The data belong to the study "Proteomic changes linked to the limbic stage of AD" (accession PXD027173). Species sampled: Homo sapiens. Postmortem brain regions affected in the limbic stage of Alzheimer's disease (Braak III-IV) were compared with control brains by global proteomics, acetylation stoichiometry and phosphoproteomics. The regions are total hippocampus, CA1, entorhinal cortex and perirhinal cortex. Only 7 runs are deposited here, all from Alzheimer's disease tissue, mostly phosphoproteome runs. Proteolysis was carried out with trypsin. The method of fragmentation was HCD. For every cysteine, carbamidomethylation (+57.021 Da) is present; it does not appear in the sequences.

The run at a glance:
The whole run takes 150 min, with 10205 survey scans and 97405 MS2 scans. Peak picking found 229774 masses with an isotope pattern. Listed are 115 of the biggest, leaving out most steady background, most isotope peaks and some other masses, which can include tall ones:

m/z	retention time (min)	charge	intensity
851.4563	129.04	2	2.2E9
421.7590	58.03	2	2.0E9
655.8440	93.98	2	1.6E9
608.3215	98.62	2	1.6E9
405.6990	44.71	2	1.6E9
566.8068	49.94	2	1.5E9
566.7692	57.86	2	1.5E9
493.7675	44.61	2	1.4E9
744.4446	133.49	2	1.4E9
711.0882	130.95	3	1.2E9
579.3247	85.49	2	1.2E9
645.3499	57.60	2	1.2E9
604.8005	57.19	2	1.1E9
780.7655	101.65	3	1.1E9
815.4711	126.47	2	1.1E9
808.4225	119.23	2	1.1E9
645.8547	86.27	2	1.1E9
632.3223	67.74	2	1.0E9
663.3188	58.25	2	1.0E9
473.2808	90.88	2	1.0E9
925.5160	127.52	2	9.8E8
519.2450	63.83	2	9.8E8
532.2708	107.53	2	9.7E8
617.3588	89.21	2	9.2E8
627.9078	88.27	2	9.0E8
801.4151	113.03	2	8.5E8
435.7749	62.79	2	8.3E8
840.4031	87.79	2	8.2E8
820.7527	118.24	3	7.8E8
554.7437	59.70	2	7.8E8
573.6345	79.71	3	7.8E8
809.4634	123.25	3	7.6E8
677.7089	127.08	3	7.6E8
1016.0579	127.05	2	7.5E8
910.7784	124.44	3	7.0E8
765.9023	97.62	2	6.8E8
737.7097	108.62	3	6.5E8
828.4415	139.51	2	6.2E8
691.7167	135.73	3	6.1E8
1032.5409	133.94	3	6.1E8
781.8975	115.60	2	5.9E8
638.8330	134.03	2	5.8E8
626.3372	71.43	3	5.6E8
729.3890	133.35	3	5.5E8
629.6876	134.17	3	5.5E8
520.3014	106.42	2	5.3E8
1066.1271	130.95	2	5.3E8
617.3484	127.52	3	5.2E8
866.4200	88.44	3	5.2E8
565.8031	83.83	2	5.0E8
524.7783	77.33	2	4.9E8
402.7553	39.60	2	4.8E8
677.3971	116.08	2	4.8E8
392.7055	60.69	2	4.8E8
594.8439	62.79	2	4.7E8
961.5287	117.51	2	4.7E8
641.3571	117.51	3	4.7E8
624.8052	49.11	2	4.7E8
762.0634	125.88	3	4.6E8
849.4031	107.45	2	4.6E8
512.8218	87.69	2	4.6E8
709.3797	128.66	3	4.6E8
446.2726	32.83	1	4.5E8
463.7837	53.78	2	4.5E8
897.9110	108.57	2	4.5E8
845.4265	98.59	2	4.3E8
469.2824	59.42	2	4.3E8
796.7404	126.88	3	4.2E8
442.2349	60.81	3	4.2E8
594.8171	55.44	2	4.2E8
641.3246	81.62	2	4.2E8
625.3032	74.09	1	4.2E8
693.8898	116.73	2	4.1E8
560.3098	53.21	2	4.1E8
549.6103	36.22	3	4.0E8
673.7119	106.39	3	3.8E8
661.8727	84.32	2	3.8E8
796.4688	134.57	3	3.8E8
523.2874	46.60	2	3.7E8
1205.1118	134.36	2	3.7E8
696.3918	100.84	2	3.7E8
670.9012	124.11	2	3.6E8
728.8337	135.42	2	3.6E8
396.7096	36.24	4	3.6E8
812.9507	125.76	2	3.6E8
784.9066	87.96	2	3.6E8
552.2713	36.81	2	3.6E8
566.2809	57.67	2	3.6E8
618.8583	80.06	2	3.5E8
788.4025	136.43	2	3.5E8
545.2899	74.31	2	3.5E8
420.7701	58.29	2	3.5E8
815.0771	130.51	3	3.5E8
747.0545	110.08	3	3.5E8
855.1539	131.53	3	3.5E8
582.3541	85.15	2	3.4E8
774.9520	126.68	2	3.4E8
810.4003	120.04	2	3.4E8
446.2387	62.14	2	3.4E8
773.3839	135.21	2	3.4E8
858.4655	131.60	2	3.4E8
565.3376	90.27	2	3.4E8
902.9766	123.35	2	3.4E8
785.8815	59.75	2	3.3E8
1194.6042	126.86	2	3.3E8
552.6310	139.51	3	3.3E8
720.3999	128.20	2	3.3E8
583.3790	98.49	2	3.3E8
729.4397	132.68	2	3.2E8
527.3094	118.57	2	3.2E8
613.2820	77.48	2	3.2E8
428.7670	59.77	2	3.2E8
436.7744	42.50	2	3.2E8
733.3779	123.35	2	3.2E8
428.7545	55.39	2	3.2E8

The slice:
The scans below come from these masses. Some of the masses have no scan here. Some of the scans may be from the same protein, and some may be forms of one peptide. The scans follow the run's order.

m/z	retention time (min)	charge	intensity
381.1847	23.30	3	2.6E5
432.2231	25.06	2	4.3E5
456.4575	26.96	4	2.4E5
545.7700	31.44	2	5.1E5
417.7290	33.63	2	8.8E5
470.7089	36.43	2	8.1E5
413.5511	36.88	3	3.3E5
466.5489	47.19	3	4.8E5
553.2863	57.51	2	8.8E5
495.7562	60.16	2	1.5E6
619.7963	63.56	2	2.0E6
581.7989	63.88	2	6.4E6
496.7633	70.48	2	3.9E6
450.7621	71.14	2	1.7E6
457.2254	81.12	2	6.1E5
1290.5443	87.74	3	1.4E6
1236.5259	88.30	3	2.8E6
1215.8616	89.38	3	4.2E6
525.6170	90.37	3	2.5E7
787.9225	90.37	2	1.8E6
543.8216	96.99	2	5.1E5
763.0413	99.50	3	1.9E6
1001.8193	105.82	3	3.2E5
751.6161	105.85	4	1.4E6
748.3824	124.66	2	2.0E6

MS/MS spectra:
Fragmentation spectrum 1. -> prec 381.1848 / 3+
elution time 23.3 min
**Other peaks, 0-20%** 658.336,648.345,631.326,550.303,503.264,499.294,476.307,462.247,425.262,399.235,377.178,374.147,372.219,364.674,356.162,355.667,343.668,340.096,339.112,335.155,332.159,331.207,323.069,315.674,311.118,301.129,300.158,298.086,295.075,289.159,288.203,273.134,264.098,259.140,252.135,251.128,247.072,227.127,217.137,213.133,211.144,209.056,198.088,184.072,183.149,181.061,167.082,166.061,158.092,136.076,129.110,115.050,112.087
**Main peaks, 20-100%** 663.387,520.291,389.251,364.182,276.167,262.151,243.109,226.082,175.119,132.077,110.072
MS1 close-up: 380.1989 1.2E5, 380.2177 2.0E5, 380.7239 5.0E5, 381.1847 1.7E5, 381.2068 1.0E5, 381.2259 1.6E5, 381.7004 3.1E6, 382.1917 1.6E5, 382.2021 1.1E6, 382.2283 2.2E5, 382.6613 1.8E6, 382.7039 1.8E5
First choice: EEHASYHLR (tentative, 45%)
Interpreted peaks: y1 +R (175.12); y2 +L (288.20); y3 +H (425.26); y3²⁺ (213.13); y1-NH3 (158.09); y5-NH3 (658.34); immonium H (110.07); immonium R-NH3 (112.09); immonium Y (136.08)

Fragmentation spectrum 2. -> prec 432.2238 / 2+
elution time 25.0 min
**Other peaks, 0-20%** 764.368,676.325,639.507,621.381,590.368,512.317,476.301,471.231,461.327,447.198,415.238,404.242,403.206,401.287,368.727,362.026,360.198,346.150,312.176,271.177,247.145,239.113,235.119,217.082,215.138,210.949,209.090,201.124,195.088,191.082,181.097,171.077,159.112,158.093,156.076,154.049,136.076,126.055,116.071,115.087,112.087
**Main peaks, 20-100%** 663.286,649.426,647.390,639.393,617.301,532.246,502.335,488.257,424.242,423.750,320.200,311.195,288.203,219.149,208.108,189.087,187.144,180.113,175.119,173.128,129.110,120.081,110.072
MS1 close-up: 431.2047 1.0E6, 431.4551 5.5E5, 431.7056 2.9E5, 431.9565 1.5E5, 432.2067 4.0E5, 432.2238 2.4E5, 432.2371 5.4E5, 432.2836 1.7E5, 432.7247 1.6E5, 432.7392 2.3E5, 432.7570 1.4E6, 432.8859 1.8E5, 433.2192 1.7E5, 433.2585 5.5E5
First choice: VFEQGGAR (confident, 99%)
Interpreted peaks: y1 +R (175.12); y4 +GGA (360.20); y5 +Q (488.26); y6 +E (617.30); y7 +F (764.37); b2 +VF (247.15); y1-NH3 (158.09); y5-NH3 (471.23); a2 (219.15); immonium R-NH3 (112.09); immonium F (120.08)

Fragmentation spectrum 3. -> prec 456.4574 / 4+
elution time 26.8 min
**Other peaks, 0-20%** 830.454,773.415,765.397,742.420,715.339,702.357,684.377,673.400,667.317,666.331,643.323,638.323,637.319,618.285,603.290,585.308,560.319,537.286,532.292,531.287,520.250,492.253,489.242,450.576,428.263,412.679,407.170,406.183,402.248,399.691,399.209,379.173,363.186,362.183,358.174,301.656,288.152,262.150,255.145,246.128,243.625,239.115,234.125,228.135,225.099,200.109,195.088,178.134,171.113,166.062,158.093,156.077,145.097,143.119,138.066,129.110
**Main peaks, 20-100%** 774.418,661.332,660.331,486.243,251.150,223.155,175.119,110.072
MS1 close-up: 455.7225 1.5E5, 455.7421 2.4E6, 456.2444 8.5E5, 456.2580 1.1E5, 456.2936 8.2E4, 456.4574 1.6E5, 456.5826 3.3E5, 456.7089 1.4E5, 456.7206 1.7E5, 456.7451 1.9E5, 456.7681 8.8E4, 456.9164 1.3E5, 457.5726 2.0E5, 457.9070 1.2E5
First choice: RPESCHGFHPEENAR (leaning, 80%)
Interpreted peaks: y1 +R (175.12); y4 +ENA (489.24); y5 +E (618.29); y6 +P (715.34); y6²⁺ (358.17); b7²⁺ (412.68); y1-NH3 (158.09); immonium H (110.07)

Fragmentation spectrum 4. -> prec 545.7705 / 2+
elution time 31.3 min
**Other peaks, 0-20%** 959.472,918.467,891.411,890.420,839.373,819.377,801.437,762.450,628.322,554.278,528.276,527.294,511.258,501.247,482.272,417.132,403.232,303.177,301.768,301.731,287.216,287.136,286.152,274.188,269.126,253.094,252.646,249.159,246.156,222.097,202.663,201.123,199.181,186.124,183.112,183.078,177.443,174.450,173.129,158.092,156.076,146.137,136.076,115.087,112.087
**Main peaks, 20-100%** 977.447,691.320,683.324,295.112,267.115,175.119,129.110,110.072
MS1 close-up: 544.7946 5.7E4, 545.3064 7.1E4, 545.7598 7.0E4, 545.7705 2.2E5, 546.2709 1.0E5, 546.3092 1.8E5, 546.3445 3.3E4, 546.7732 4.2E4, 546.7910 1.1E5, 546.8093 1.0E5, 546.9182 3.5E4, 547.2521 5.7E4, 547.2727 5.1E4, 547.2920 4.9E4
First choice: LSAQCQEVR (confident, 99%)
Interpreted peaks: y1 +R (175.12); y2 +V (274.19); y3 +E (403.23); y5 +CQ (691.32); y6 +Q (819.38); y7 +A (890.42); y8 +S (977.45); b2 +LS (201.12); y1-NH3 (158.09); b2-H2O (183.11); a2 (173.13); internal-SAQ-H2O (269.13); internal-SAQ (287.14); immonium R-NH3 (112.09)

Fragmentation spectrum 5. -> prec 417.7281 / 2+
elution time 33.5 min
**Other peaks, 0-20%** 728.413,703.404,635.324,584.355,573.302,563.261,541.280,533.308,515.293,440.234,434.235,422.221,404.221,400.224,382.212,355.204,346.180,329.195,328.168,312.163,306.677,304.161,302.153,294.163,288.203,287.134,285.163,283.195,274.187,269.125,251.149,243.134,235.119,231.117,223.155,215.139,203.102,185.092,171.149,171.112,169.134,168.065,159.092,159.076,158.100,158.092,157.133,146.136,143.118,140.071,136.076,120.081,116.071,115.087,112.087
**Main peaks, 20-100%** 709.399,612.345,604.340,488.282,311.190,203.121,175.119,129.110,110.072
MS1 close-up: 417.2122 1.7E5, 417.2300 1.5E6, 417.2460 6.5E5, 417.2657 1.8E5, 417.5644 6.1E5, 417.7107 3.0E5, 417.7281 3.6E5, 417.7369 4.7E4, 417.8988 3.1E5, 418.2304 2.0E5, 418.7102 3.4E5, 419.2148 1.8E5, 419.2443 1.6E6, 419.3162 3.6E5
First choice: MVAVATSR (confident, 99%)
Interpreted peaks: y1 +R (175.12); y4 +ATS (434.24); y5 +V (533.31); y6 +A (604.34); y7 +V (703.40); b2 +MV (231.12); b3 +A (302.15); b6 +VAT (573.30); y1-NH3 (158.09); y5-H2O (515.29); y6-NH3²⁺ (294.16); a2 (203.12); immonium R-NH3 (112.09)

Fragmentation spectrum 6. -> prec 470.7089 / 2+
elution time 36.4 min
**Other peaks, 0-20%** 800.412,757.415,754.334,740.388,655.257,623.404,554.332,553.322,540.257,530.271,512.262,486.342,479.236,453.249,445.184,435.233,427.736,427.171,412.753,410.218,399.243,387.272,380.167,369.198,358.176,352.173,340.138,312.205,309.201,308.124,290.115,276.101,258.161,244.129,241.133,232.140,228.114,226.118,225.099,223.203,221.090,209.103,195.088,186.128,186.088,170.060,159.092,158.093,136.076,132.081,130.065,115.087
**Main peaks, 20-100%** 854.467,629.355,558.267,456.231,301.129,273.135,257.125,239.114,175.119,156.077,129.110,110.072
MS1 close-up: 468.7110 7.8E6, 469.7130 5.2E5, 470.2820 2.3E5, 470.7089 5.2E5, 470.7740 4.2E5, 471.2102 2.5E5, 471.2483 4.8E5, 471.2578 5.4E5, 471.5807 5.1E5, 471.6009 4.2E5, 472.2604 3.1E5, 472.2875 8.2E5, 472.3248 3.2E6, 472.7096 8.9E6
First choice: WVGGQHPC (tentative, 55%)
Interpreted peaks: y2 +PC (276.10); y6 (655.26); y7 +V (754.33); a2 (258.16); immonium H (110.07); immonium W (159.09)

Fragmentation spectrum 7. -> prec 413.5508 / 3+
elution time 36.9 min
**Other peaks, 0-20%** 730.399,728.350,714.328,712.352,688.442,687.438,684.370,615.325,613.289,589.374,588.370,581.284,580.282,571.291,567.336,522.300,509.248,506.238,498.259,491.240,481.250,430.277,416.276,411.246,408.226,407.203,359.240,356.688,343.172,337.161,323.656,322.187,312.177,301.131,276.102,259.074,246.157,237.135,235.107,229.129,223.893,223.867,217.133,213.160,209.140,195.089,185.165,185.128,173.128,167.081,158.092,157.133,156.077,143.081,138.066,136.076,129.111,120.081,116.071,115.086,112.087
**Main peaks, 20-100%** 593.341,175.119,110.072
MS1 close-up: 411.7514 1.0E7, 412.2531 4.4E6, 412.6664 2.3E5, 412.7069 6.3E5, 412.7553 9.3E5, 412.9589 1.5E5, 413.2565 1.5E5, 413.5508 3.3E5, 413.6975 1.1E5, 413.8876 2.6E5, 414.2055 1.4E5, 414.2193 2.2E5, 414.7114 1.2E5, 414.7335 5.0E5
First choice: HGGGSLHYALAR (confident, 99%)
Interpreted peaks: y1 +R (175.12); y2 +A (246.16); y3 +L (359.24); y4 +A (430.28); y5 +Y (593.34); y6 +H (730.40); b2 +HG (195.09); b6 (509.25); b7²⁺ +H (323.66); y1-NH3 (158.09); y2-NH3 (229.13); b6-H2O (491.24); a6 (481.25); internal-AL-CO (157.13); internal-AL (185.13); internal-YA (235.11); internal-HY (301.13); immonium H (110.07); immonium R-NH3 (112.09); immonium Y (136.08)

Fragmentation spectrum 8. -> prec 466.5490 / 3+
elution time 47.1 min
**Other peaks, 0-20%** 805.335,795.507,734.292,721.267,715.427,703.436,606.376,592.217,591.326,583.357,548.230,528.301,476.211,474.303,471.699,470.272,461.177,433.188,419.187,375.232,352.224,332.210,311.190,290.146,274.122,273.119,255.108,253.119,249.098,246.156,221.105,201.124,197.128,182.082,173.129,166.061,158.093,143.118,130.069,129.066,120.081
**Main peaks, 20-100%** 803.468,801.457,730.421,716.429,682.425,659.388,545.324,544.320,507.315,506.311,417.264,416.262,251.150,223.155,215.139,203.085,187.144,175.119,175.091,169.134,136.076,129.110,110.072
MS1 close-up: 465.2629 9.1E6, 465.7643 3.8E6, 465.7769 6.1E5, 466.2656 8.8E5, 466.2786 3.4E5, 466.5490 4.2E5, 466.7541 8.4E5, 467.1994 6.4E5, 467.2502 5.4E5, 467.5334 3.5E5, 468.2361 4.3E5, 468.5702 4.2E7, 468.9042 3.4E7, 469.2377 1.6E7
First choice: NDLIHAEEGEDR (confident, 99%)
Interpreted peaks: y1 +R (175.12); y2 +D (290.15); y3 +E (419.19); y4 +G (476.21); y6 +EE (734.29); y7 +A (805.34); y8²⁺ +H (471.70); y1-NH3 (158.09); y2-NH3 (273.12); immonium H (110.07)
Looks chimeric with: HLVLPPTR (2+, m/z 466.79): b2 (251.15); y4 (470.27); y5 (583.36); y6 (682.43); y7 (795.51)

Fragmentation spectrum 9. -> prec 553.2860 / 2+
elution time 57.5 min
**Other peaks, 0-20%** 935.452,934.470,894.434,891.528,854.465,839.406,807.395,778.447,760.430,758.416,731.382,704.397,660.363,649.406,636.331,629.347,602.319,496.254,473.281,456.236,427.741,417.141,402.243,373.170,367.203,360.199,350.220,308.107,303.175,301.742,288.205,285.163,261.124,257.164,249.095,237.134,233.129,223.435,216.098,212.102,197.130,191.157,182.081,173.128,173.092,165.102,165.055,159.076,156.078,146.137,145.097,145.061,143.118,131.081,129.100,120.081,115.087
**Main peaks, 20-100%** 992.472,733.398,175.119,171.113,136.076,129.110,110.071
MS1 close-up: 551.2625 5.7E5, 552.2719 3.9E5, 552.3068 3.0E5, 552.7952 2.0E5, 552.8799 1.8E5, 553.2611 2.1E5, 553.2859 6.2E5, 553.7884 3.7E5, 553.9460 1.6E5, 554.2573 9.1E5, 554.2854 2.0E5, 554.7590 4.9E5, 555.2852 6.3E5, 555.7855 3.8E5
First choice: IGSDPYLGQR (confident, 99%)
Interpreted peaks: y1 +R (175.12); y2 +Q (303.18); y3 +G (360.20); y4 +L (473.28); y6 +PY (733.40); y6²⁺ (367.20); y8 +SD (935.45); y9 +G (992.47); b2 +IG (171.11); b4 +SD (373.17); y2-H2O (285.16); a2 (143.12); immonium Y (136.08)

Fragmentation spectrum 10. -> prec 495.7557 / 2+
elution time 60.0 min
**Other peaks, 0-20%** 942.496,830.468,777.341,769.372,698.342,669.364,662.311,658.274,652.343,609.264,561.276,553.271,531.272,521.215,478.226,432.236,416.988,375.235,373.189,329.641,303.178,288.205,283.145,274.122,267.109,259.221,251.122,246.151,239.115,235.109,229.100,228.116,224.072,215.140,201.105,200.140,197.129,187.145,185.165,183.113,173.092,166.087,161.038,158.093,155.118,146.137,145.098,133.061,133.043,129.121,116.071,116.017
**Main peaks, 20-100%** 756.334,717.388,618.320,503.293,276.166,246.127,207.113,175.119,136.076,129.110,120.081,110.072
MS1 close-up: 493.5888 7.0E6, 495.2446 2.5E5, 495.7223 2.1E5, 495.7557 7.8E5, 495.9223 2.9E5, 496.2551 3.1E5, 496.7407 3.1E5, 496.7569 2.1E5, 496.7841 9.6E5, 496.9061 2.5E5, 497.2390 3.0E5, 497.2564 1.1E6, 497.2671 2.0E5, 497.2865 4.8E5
First choice: CLVDQSLR (confident, 99%)
Interpreted peaks: y1 +R (175.12); y2 +L (288.21); y3 +S (375.24); y4 +Q (503.29); y5 +D (618.32); y6 +V (717.39); y7 +L (830.47); b2 +CL (274.12); b3 +V (373.19); y1-NH3 (158.09); a1 (133.04); a2 (246.13)

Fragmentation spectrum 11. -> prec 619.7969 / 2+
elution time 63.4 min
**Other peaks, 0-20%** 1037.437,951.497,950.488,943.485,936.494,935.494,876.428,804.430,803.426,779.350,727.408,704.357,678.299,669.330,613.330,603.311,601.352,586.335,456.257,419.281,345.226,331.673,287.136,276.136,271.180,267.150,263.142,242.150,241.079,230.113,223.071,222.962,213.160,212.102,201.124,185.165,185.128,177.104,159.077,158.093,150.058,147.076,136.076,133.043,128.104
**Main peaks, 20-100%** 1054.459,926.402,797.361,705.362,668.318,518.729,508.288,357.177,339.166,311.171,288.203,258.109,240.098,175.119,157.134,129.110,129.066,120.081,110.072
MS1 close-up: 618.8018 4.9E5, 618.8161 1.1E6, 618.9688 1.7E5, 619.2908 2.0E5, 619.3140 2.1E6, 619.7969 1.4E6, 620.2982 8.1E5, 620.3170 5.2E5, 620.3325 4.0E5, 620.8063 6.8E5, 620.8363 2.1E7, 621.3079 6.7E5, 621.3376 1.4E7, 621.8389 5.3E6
First choice: ALQEECGYLR (confident, 99%)
Interpreted peaks: y1 +R (175.12); y2 +L (288.20); y4 +GY (508.29); y5 +C (668.32); y6 +E (797.36); y7 +E (926.40); y8 +Q (1054.46); b2 +AL (185.13); y1-NH3 (158.09); y6-H2O (779.35); y8-NH3 (1037.44); y8-H2O²⁺ (518.73); a2 (157.13); immonium C(cam) (133.04); immonium Y (136.08)

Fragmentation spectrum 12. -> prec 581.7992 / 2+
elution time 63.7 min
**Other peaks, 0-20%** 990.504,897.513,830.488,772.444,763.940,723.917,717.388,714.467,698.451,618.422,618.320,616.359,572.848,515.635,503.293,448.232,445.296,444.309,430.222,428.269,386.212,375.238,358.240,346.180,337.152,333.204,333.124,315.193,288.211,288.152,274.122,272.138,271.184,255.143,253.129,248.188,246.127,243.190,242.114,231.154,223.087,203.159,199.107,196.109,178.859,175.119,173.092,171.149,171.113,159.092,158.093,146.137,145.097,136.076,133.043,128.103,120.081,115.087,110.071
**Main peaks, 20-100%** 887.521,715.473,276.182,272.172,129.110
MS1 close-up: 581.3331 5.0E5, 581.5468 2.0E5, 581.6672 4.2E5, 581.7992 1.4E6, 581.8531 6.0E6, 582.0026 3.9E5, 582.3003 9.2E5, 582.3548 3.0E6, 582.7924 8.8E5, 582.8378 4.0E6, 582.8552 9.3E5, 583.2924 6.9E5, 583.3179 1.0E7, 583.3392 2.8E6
Relative to scan 10, this peptide measures about 172.09 Da heavier. Shared peaks include that scan's y1, y3, y4, y5 and y6.
First choice: TACLVDQSLR (fairly confident, 90%)
Interpreted peaks: y1 +R (175.12); y3 +SL (375.24); y4 +Q (503.29); y5 +D (618.32); y6 +V (717.39); y8 +CL (990.50); b2 +TA (173.09); b3 +C (333.12); y1-NH3 (158.09); a2 (145.10); immonium C(cam) (133.04)

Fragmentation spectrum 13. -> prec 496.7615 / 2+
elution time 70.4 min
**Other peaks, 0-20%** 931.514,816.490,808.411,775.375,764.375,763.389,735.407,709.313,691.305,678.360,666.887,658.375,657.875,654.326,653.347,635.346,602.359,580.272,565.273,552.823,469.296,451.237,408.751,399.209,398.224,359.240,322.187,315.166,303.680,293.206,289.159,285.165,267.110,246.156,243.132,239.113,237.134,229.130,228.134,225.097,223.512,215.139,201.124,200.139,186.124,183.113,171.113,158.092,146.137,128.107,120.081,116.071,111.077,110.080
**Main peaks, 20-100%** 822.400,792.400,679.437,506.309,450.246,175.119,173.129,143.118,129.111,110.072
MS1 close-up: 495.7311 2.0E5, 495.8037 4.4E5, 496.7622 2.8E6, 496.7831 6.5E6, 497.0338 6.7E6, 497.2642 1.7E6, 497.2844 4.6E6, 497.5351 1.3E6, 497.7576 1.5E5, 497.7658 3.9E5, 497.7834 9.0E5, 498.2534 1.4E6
First choice: GKELNEFR (fairly confident, 90%)
Interpreted peaks: y1 +R (175.12); y2 +F (322.19); y4 +NE (565.27); y5 +L (678.36); b2 +GK (186.12); b3 +E (315.17); y1-NH3 (158.09); immonium F (120.08)

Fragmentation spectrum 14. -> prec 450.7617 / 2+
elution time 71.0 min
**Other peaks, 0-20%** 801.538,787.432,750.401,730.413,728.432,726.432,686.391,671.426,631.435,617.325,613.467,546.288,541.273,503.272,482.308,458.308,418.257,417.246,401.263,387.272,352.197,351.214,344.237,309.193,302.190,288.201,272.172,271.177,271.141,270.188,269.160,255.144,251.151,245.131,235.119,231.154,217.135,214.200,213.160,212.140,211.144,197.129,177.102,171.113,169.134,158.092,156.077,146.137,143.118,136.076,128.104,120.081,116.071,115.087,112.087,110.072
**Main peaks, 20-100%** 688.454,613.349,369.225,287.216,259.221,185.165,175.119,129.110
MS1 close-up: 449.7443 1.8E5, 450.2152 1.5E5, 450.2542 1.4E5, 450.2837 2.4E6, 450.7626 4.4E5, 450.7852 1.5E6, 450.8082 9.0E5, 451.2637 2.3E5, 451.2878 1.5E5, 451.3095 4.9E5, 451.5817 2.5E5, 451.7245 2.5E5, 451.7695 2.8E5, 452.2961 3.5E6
First choice: IGLAEEIR (fairly confident, 90%)
Interpreted peaks: y1 +R (175.12); y2 +I (288.20); y3 +E (417.25); y4 +E (546.29); y5 +A (617.33); y6 +L (730.41); y7 +G (787.43); b2 +IG (171.11); y1-NH3 (158.09); y2-NH3 (271.18); a2 (143.12); immonium R-NH3 (112.09)

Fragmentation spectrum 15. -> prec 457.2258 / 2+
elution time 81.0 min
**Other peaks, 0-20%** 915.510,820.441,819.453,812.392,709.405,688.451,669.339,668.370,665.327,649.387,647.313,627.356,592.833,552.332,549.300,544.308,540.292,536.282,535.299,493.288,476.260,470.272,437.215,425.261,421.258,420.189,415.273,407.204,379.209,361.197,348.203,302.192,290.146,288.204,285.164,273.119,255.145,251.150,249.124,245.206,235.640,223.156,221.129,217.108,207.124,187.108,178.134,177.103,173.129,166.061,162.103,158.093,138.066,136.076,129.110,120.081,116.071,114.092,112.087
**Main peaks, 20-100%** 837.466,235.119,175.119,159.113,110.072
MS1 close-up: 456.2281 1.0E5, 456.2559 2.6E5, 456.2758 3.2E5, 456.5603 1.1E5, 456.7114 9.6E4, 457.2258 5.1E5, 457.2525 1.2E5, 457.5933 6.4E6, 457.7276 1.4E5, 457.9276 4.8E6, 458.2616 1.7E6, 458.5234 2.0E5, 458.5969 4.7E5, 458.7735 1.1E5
First choice: TFEDFVR (fairly confident, 85%)
Interpreted peaks: y1 +R (175.12); y3 +FV (421.26); y4 +D (536.28); y5 +E (665.33); y6 +F (812.39); b2 +TF (249.12); y1-NH3 (158.09); y5-H2O (647.31); a2 (221.13); immonium R-NH3 (112.09); immonium F (120.08)

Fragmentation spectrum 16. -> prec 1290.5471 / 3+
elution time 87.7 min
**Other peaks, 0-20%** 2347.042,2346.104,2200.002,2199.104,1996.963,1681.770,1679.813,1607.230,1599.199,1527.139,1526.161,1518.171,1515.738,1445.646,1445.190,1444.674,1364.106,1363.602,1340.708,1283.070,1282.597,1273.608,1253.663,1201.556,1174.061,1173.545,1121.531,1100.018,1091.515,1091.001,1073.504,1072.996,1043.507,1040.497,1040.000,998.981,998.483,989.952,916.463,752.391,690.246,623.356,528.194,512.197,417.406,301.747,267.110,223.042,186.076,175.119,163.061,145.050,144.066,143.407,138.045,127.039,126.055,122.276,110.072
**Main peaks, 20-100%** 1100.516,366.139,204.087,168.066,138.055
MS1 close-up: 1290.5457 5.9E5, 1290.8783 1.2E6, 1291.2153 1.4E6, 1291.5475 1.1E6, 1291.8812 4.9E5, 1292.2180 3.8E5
First choice: HENTSSSPIQYEFSLTR with an N-glycan of about 1874 Da, composition not settled (fairly confident, 90%)
Interpreted peaks: y1 +R (175.12); y5 (623.36); y6 +E (752.39); y8 +QY (1043.51); y10 +PI (1253.66); y11 +S (1340.71); b2 +HE (267.11); HexNAc fragment oxonium (138.06); HexNAc fragment oxonium (144.07); HexNAc-2H2O oxonium (168.07); HexNAc-H2O oxonium (186.08); HexNAc oxonium (204.09); HexHexNAc oxonium (366.14); HexHexNAcFuc oxonium (512.20); Hex2HexNAc oxonium (528.19); Y0²⁺ (998.48); Y1²⁺ (1100.02); Y2²⁺ (1201.56); Y3²⁺ (1282.60); Y4²⁺ (1363.60); immonium H (110.07); Y0²⁺+i (998.98); Y1²⁺+i (1100.52); Y4²⁺+i (1364.11)

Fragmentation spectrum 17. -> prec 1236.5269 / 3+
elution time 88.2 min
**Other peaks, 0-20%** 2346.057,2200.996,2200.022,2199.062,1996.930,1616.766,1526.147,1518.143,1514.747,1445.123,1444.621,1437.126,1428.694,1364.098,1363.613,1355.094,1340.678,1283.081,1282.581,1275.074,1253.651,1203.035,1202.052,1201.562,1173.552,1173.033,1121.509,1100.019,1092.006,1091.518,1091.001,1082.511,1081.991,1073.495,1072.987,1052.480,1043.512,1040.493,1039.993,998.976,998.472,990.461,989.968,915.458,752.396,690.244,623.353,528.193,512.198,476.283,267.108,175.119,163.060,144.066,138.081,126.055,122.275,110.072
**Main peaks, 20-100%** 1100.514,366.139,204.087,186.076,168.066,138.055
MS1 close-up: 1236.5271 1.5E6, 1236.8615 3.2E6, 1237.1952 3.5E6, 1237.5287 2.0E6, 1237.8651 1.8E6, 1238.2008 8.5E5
First choice: HENTSSSPIQYEFSLTR carrying about 1712 Da of N-glycan of unsettled composition (fairly confident, 90%)
Interpreted peaks: y1 +R (175.12); y4 +SLT (476.28); y5 +F (623.35); y6 +E (752.40); y7 +Y (915.46); y8 +Q (1043.51); y10 +PI (1253.65); y11 +S (1340.68); y13 +SS (1514.75); b2 +HE (267.11); HexNAc fragment oxonium (138.06); HexNAc fragment oxonium (144.07); HexNAc-2H2O oxonium (168.07); HexNAc-H2O oxonium (186.08); HexNAc oxonium (204.09); HexHexNAc oxonium (366.14); HexHexNAcFuc oxonium (512.20); Hex2HexNAc oxonium (528.19); Y0²⁺ (998.47); Y1²⁺ (1100.02); Y1+Fuc²⁺ (1173.03); Y2²⁺ (1201.56); Y3²⁺ (1282.58); Y4²⁺ (1363.61); Y5²⁺ (1444.62); immonium H (110.07); Y0²⁺+i (998.98); Y1²⁺+i (1100.51); Y3²⁺+i (1283.08); Y5²⁺+i (1445.12)

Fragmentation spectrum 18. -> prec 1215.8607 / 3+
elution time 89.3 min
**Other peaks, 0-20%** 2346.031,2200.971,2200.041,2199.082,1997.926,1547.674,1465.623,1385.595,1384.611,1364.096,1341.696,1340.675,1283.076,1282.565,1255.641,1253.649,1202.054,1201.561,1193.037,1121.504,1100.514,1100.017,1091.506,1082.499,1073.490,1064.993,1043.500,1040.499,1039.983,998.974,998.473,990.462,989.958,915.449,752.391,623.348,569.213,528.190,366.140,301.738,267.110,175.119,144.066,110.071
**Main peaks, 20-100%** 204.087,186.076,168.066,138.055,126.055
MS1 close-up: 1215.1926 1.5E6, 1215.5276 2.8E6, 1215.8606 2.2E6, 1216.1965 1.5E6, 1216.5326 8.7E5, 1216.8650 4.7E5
First choice: HENTSSSPIQYEFSLTR, glycosylated (about 1648 Da of glycan, composition uncertain), taking the precursor as the M+2 isotope peak (fairly confident, 90%)
Interpreted peaks: y1 +R (175.12); y5 (623.35); y6 +E (752.39); y7 +Y (915.45); y8 +Q (1043.50); y10 +PI (1253.65); y11 +S (1340.68); b2 +HE (267.11); HexNAc fragment oxonium (138.06); HexNAc fragment oxonium (144.07); HexNAc-2H2O oxonium (168.07); HexNAc-H2O oxonium (186.08); HexNAc oxonium (204.09); HexHexNAc oxonium (366.14); Hex2HexNAc oxonium (528.19); Y0²⁺ (998.47); Y1²⁺ (1100.02); Y2²⁺ (1201.56); Y3²⁺ (1282.57); immonium H (110.07); Y0²⁺+i (998.97); Y1²⁺+i (1100.51); Y2²⁺+i (1202.05); Y3²⁺+i (1283.08)

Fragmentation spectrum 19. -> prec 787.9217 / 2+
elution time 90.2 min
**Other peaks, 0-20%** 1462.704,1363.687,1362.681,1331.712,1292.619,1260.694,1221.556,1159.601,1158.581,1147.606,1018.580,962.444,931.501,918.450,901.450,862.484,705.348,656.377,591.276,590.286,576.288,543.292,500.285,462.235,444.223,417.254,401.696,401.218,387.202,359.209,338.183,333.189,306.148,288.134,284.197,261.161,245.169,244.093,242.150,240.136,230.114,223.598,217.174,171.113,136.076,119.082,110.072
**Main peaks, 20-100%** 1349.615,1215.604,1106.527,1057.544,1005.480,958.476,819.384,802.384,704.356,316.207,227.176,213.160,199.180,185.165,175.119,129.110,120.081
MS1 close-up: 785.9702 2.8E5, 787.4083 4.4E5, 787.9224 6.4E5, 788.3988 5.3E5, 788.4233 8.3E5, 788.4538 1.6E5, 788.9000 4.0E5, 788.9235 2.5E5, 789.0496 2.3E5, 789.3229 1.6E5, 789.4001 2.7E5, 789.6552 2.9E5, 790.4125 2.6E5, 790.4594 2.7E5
First choice: VLFGTVGVPEHTYR (confident, 99%)
Interpreted peaks: y1 +R (175.12); y2 +Y (338.18); y4 +HT (576.29); y6 +PE (802.38); y7 +V (901.45); y8 +G (958.48); y9 +V (1057.54); y10 +T (1158.58); y11 +G (1215.60); y12 +F (1362.68); b2 +VL (213.16); b4 +FG (417.25); b5-H2O (500.29); b7-H2O (656.38); a2 (185.17); internal-LF (261.16); internal-FGT-H2O (288.13); internal-FGT (306.15); immonium H (110.07); immonium F (120.08); immonium Y (136.08); y12+i (1363.69)

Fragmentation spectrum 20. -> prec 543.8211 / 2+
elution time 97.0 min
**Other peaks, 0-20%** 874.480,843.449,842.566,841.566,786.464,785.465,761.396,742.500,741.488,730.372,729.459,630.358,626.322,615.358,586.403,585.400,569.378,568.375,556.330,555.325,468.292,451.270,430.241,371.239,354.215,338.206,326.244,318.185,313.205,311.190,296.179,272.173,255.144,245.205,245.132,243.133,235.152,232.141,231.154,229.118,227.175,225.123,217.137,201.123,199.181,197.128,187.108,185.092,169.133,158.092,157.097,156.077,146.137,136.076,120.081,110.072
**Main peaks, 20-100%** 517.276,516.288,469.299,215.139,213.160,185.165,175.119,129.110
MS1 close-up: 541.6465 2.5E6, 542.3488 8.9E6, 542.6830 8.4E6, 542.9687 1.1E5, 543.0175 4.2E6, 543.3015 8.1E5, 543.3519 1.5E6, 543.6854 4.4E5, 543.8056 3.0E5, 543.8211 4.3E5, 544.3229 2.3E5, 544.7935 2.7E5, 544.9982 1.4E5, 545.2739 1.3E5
First choice: VLLMLSASPR (fairly confident, 95%)
Interpreted peaks: y1 +R (175.12); y2 +P (272.17); y4 +AS (430.24); y5 +S (517.28); y6 +L (630.36); y7 +M (761.40); y8 +L (874.48); b2 +VL (213.16); b3 +L (326.24); y1-NH3 (158.09); y2-NH3 (255.14); a2 (185.17)

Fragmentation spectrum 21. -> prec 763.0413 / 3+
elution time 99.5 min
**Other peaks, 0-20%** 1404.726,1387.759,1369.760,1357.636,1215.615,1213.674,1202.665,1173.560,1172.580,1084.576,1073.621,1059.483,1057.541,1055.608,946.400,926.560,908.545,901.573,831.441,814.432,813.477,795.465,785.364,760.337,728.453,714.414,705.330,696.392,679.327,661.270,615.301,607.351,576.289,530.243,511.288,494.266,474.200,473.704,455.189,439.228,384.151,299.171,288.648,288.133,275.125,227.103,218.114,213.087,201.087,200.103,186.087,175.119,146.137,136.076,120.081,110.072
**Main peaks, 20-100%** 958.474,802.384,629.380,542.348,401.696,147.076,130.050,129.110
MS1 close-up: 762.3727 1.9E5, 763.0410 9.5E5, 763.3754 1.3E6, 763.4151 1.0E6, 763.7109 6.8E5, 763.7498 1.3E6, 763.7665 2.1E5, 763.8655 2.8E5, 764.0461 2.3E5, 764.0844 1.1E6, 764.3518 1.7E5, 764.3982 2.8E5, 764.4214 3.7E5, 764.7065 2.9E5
First choice: HHQEEVGELLGQIQGSGAAQAQ (fairly confident, 90%)
Interpreted peaks: y1 +Q (147.08); y2 +A (218.11); b2 +HH (275.13); b5 +QEE (661.27); b6 +V (760.34); b8 +GE (946.40); b8²⁺ (473.70); b9 +L (1059.48); b9²⁺ (530.24); b11²⁺ +LG (615.30); b12 +Q (1357.64); b12²⁺ (679.33); y1-NH3 (130.05); y2-H2O (200.10); y2-NH3 (201.09); internal-LGQ (299.17); immonium H (110.07)

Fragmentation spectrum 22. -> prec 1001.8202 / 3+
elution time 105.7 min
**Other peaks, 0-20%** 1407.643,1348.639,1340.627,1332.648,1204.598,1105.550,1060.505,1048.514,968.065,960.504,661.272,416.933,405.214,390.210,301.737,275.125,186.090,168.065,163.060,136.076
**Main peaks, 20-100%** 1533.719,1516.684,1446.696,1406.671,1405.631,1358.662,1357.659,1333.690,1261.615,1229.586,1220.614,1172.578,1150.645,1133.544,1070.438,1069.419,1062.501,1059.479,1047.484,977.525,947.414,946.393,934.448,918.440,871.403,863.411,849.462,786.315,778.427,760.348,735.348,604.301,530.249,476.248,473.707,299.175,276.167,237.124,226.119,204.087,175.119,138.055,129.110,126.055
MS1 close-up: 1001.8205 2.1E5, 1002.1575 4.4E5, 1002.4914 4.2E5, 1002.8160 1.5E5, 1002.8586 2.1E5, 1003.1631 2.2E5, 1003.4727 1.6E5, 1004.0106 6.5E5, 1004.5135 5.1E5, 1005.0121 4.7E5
Compared with scan 21, this peptide measures about 716.34 Da heavier. The peaks in common include scan 21's b2, b5, b6, b8, b8²⁺, b9, b9²⁺ and b12. Shifted by that mass: that scan's y1 to 863.41 (y7 here), y2 to 934.45 (y8 here).
First choice: HHQEEVGELLGQIQGSGAAQAQMQAETR (confident, 99%)
Interpreted peaks: y1 +R (175.12); y2 +T (276.17); y3 +E (405.21); y4 +A (476.25); y5 +Q (604.30); y6 +M (735.35); y7 +Q (863.41); y8 +A (934.45); y9 +Q (1062.50); y10 +A (1133.54); y11 +A (1204.60); y12 +G (1261.62); y13 +S (1348.64); y14 +G (1405.63); y15 +Q (1533.72); b2 +HH (275.13); b5 +QEE (661.27); b6 +V (760.35); b8 +GE (946.39); b8²⁺ (473.71); b9 +L (1059.48); b9²⁺ (530.25); b10 +L (1172.58); b11 +G (1229.59); b12 +Q (1357.66); y15-NH3 (1516.68); b12-NH3 (1340.63); b27-NH3²⁺ (1406.67); internal-GQ (186.09); internal-LGQ (299.18); b12+i (1358.66)

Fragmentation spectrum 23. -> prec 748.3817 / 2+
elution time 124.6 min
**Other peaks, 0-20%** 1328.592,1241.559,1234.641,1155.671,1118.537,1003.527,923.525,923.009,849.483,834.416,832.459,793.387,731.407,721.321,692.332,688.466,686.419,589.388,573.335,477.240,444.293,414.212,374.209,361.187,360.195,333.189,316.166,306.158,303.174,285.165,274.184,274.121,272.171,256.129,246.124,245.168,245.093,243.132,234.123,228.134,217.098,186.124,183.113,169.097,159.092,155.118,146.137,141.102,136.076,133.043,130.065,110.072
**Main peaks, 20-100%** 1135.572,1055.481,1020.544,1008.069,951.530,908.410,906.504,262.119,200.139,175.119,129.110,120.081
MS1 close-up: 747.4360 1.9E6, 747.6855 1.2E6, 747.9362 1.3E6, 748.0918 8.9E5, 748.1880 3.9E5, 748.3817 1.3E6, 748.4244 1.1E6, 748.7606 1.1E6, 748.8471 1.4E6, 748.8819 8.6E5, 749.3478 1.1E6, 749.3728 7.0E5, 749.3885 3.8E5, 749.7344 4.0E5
First choice: FNVDNGYLEGLVR (confident, 99%)
Interpreted peaks: y1 +R (175.12); y2 +V (274.18); y4 +GL (444.29); y5 +E (573.34); y6 +L (686.42); y7 +Y (849.48); y8 +G (906.50); y9 +N (1020.54); y10 +D (1135.57); y11 +V (1234.64); b2 +FN (262.12); b3 +V (361.19); y7-NH3 (832.46); y9-NH3 (1003.53); y10-NH3 (1118.54); b2-NH3 (245.09); a2 (234.12); a3 (333.19); immonium F (120.08); immonium Y (136.08)

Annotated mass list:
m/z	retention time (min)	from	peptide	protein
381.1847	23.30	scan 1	EEHASYHLR (only a guess)	CDH4, if the peptide is right
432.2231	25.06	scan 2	VFEQGGAR	ISCA2
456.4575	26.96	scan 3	RPESCHGFHPEENAR (uncertain)	CACNA2D3, if the peptide is right
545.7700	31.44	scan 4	LSAQCQEVR	ARHGEF7
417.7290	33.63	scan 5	MVAVATSR	NEFH
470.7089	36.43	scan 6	WVGGQHPC (uncertain)	NANS, if the peptide is right
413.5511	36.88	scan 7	HGGGSLHYALAR	NEFH
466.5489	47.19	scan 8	NDLIHAEEGEDR	CACNA1B
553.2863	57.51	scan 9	IGSDPYLGQR	CACNA1B
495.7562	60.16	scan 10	CLVDQSLR	THY1
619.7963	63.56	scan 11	ALQEECGYLR	NEFH
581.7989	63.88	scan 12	TACLVDQSLR	THY1
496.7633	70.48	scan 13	GKELNEFR	PFDN2
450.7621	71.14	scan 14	IGLAEEIR	ACACA
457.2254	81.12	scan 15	TFEDFVR	ACACA
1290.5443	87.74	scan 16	HENTSSSPIQYEFSLTR, glycosylated (about 1874 Da of glycan, composition uncertain)	THY1
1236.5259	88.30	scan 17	HENTSSSPIQYEFSLTR with an N-glycan of about 1712 Da, composition not settled	THY1
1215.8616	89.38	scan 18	HENTSSSPIQYEFSLTR carrying about 1648 Da of N-glycan of unsettled composition, taking the precursor as the M+2 isotope peak	THY1
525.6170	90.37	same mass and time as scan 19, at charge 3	VLFGTVGVPEHTYR	THY1
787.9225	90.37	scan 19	VLFGTVGVPEHTYR	THY1
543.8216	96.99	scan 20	VLLMLSASPR	ARHGEF7 (or a close relative)
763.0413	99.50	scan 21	HHQEEVGELLGQIQGSGAAQAQ	NEFH
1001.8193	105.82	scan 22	HHQEEVGELLGQIQGSGAAQAQMQAETR	NEFH
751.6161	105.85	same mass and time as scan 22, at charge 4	HHQEEVGELLGQIQGSGAAQAQMQAETR	NEFH
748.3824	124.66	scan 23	FNVDNGYLEGLVR	ATP6V0D1

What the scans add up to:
- Scans 4 and 20: 2 peptides of Rho guanine nucleotide exchange factor 7 (ARHGEF7, Q14155). These scans cover residues 444-452 and 507-516 of its 803 residues. 1 of the peptides could also come from a close relative.
- Scans 5, 7, 11, 21 and 22: 5 peptides of Neurofilament heavy polypeptide (NEFH, P12036). These scans cover residues 19-30, 88-95, 222-231 and 233-260 of its 1020 residues.
- Scans 8 and 9: 2 peptides of Voltage-dependent N-type calcium channel subunit alpha-1B (CACNA1B, Q00975). These scans cover residues 426-437 and 2254-2263 of its 2339 residues.
- Scans 10, 12, 16, 17, 18 and 19: 4 peptides of Thy-1 membrane glycoprotein (THY1, P04216). These scans cover residues 26-35, 40-56 and 62-75 of its 161 residues.
- Scans 14 and 15: 2 peptides of Acetyl-CoA carboxylase 1 (ACACA, Q13085). These scans cover residues 1241-1247 and 1724-1731 of its 2346 residues.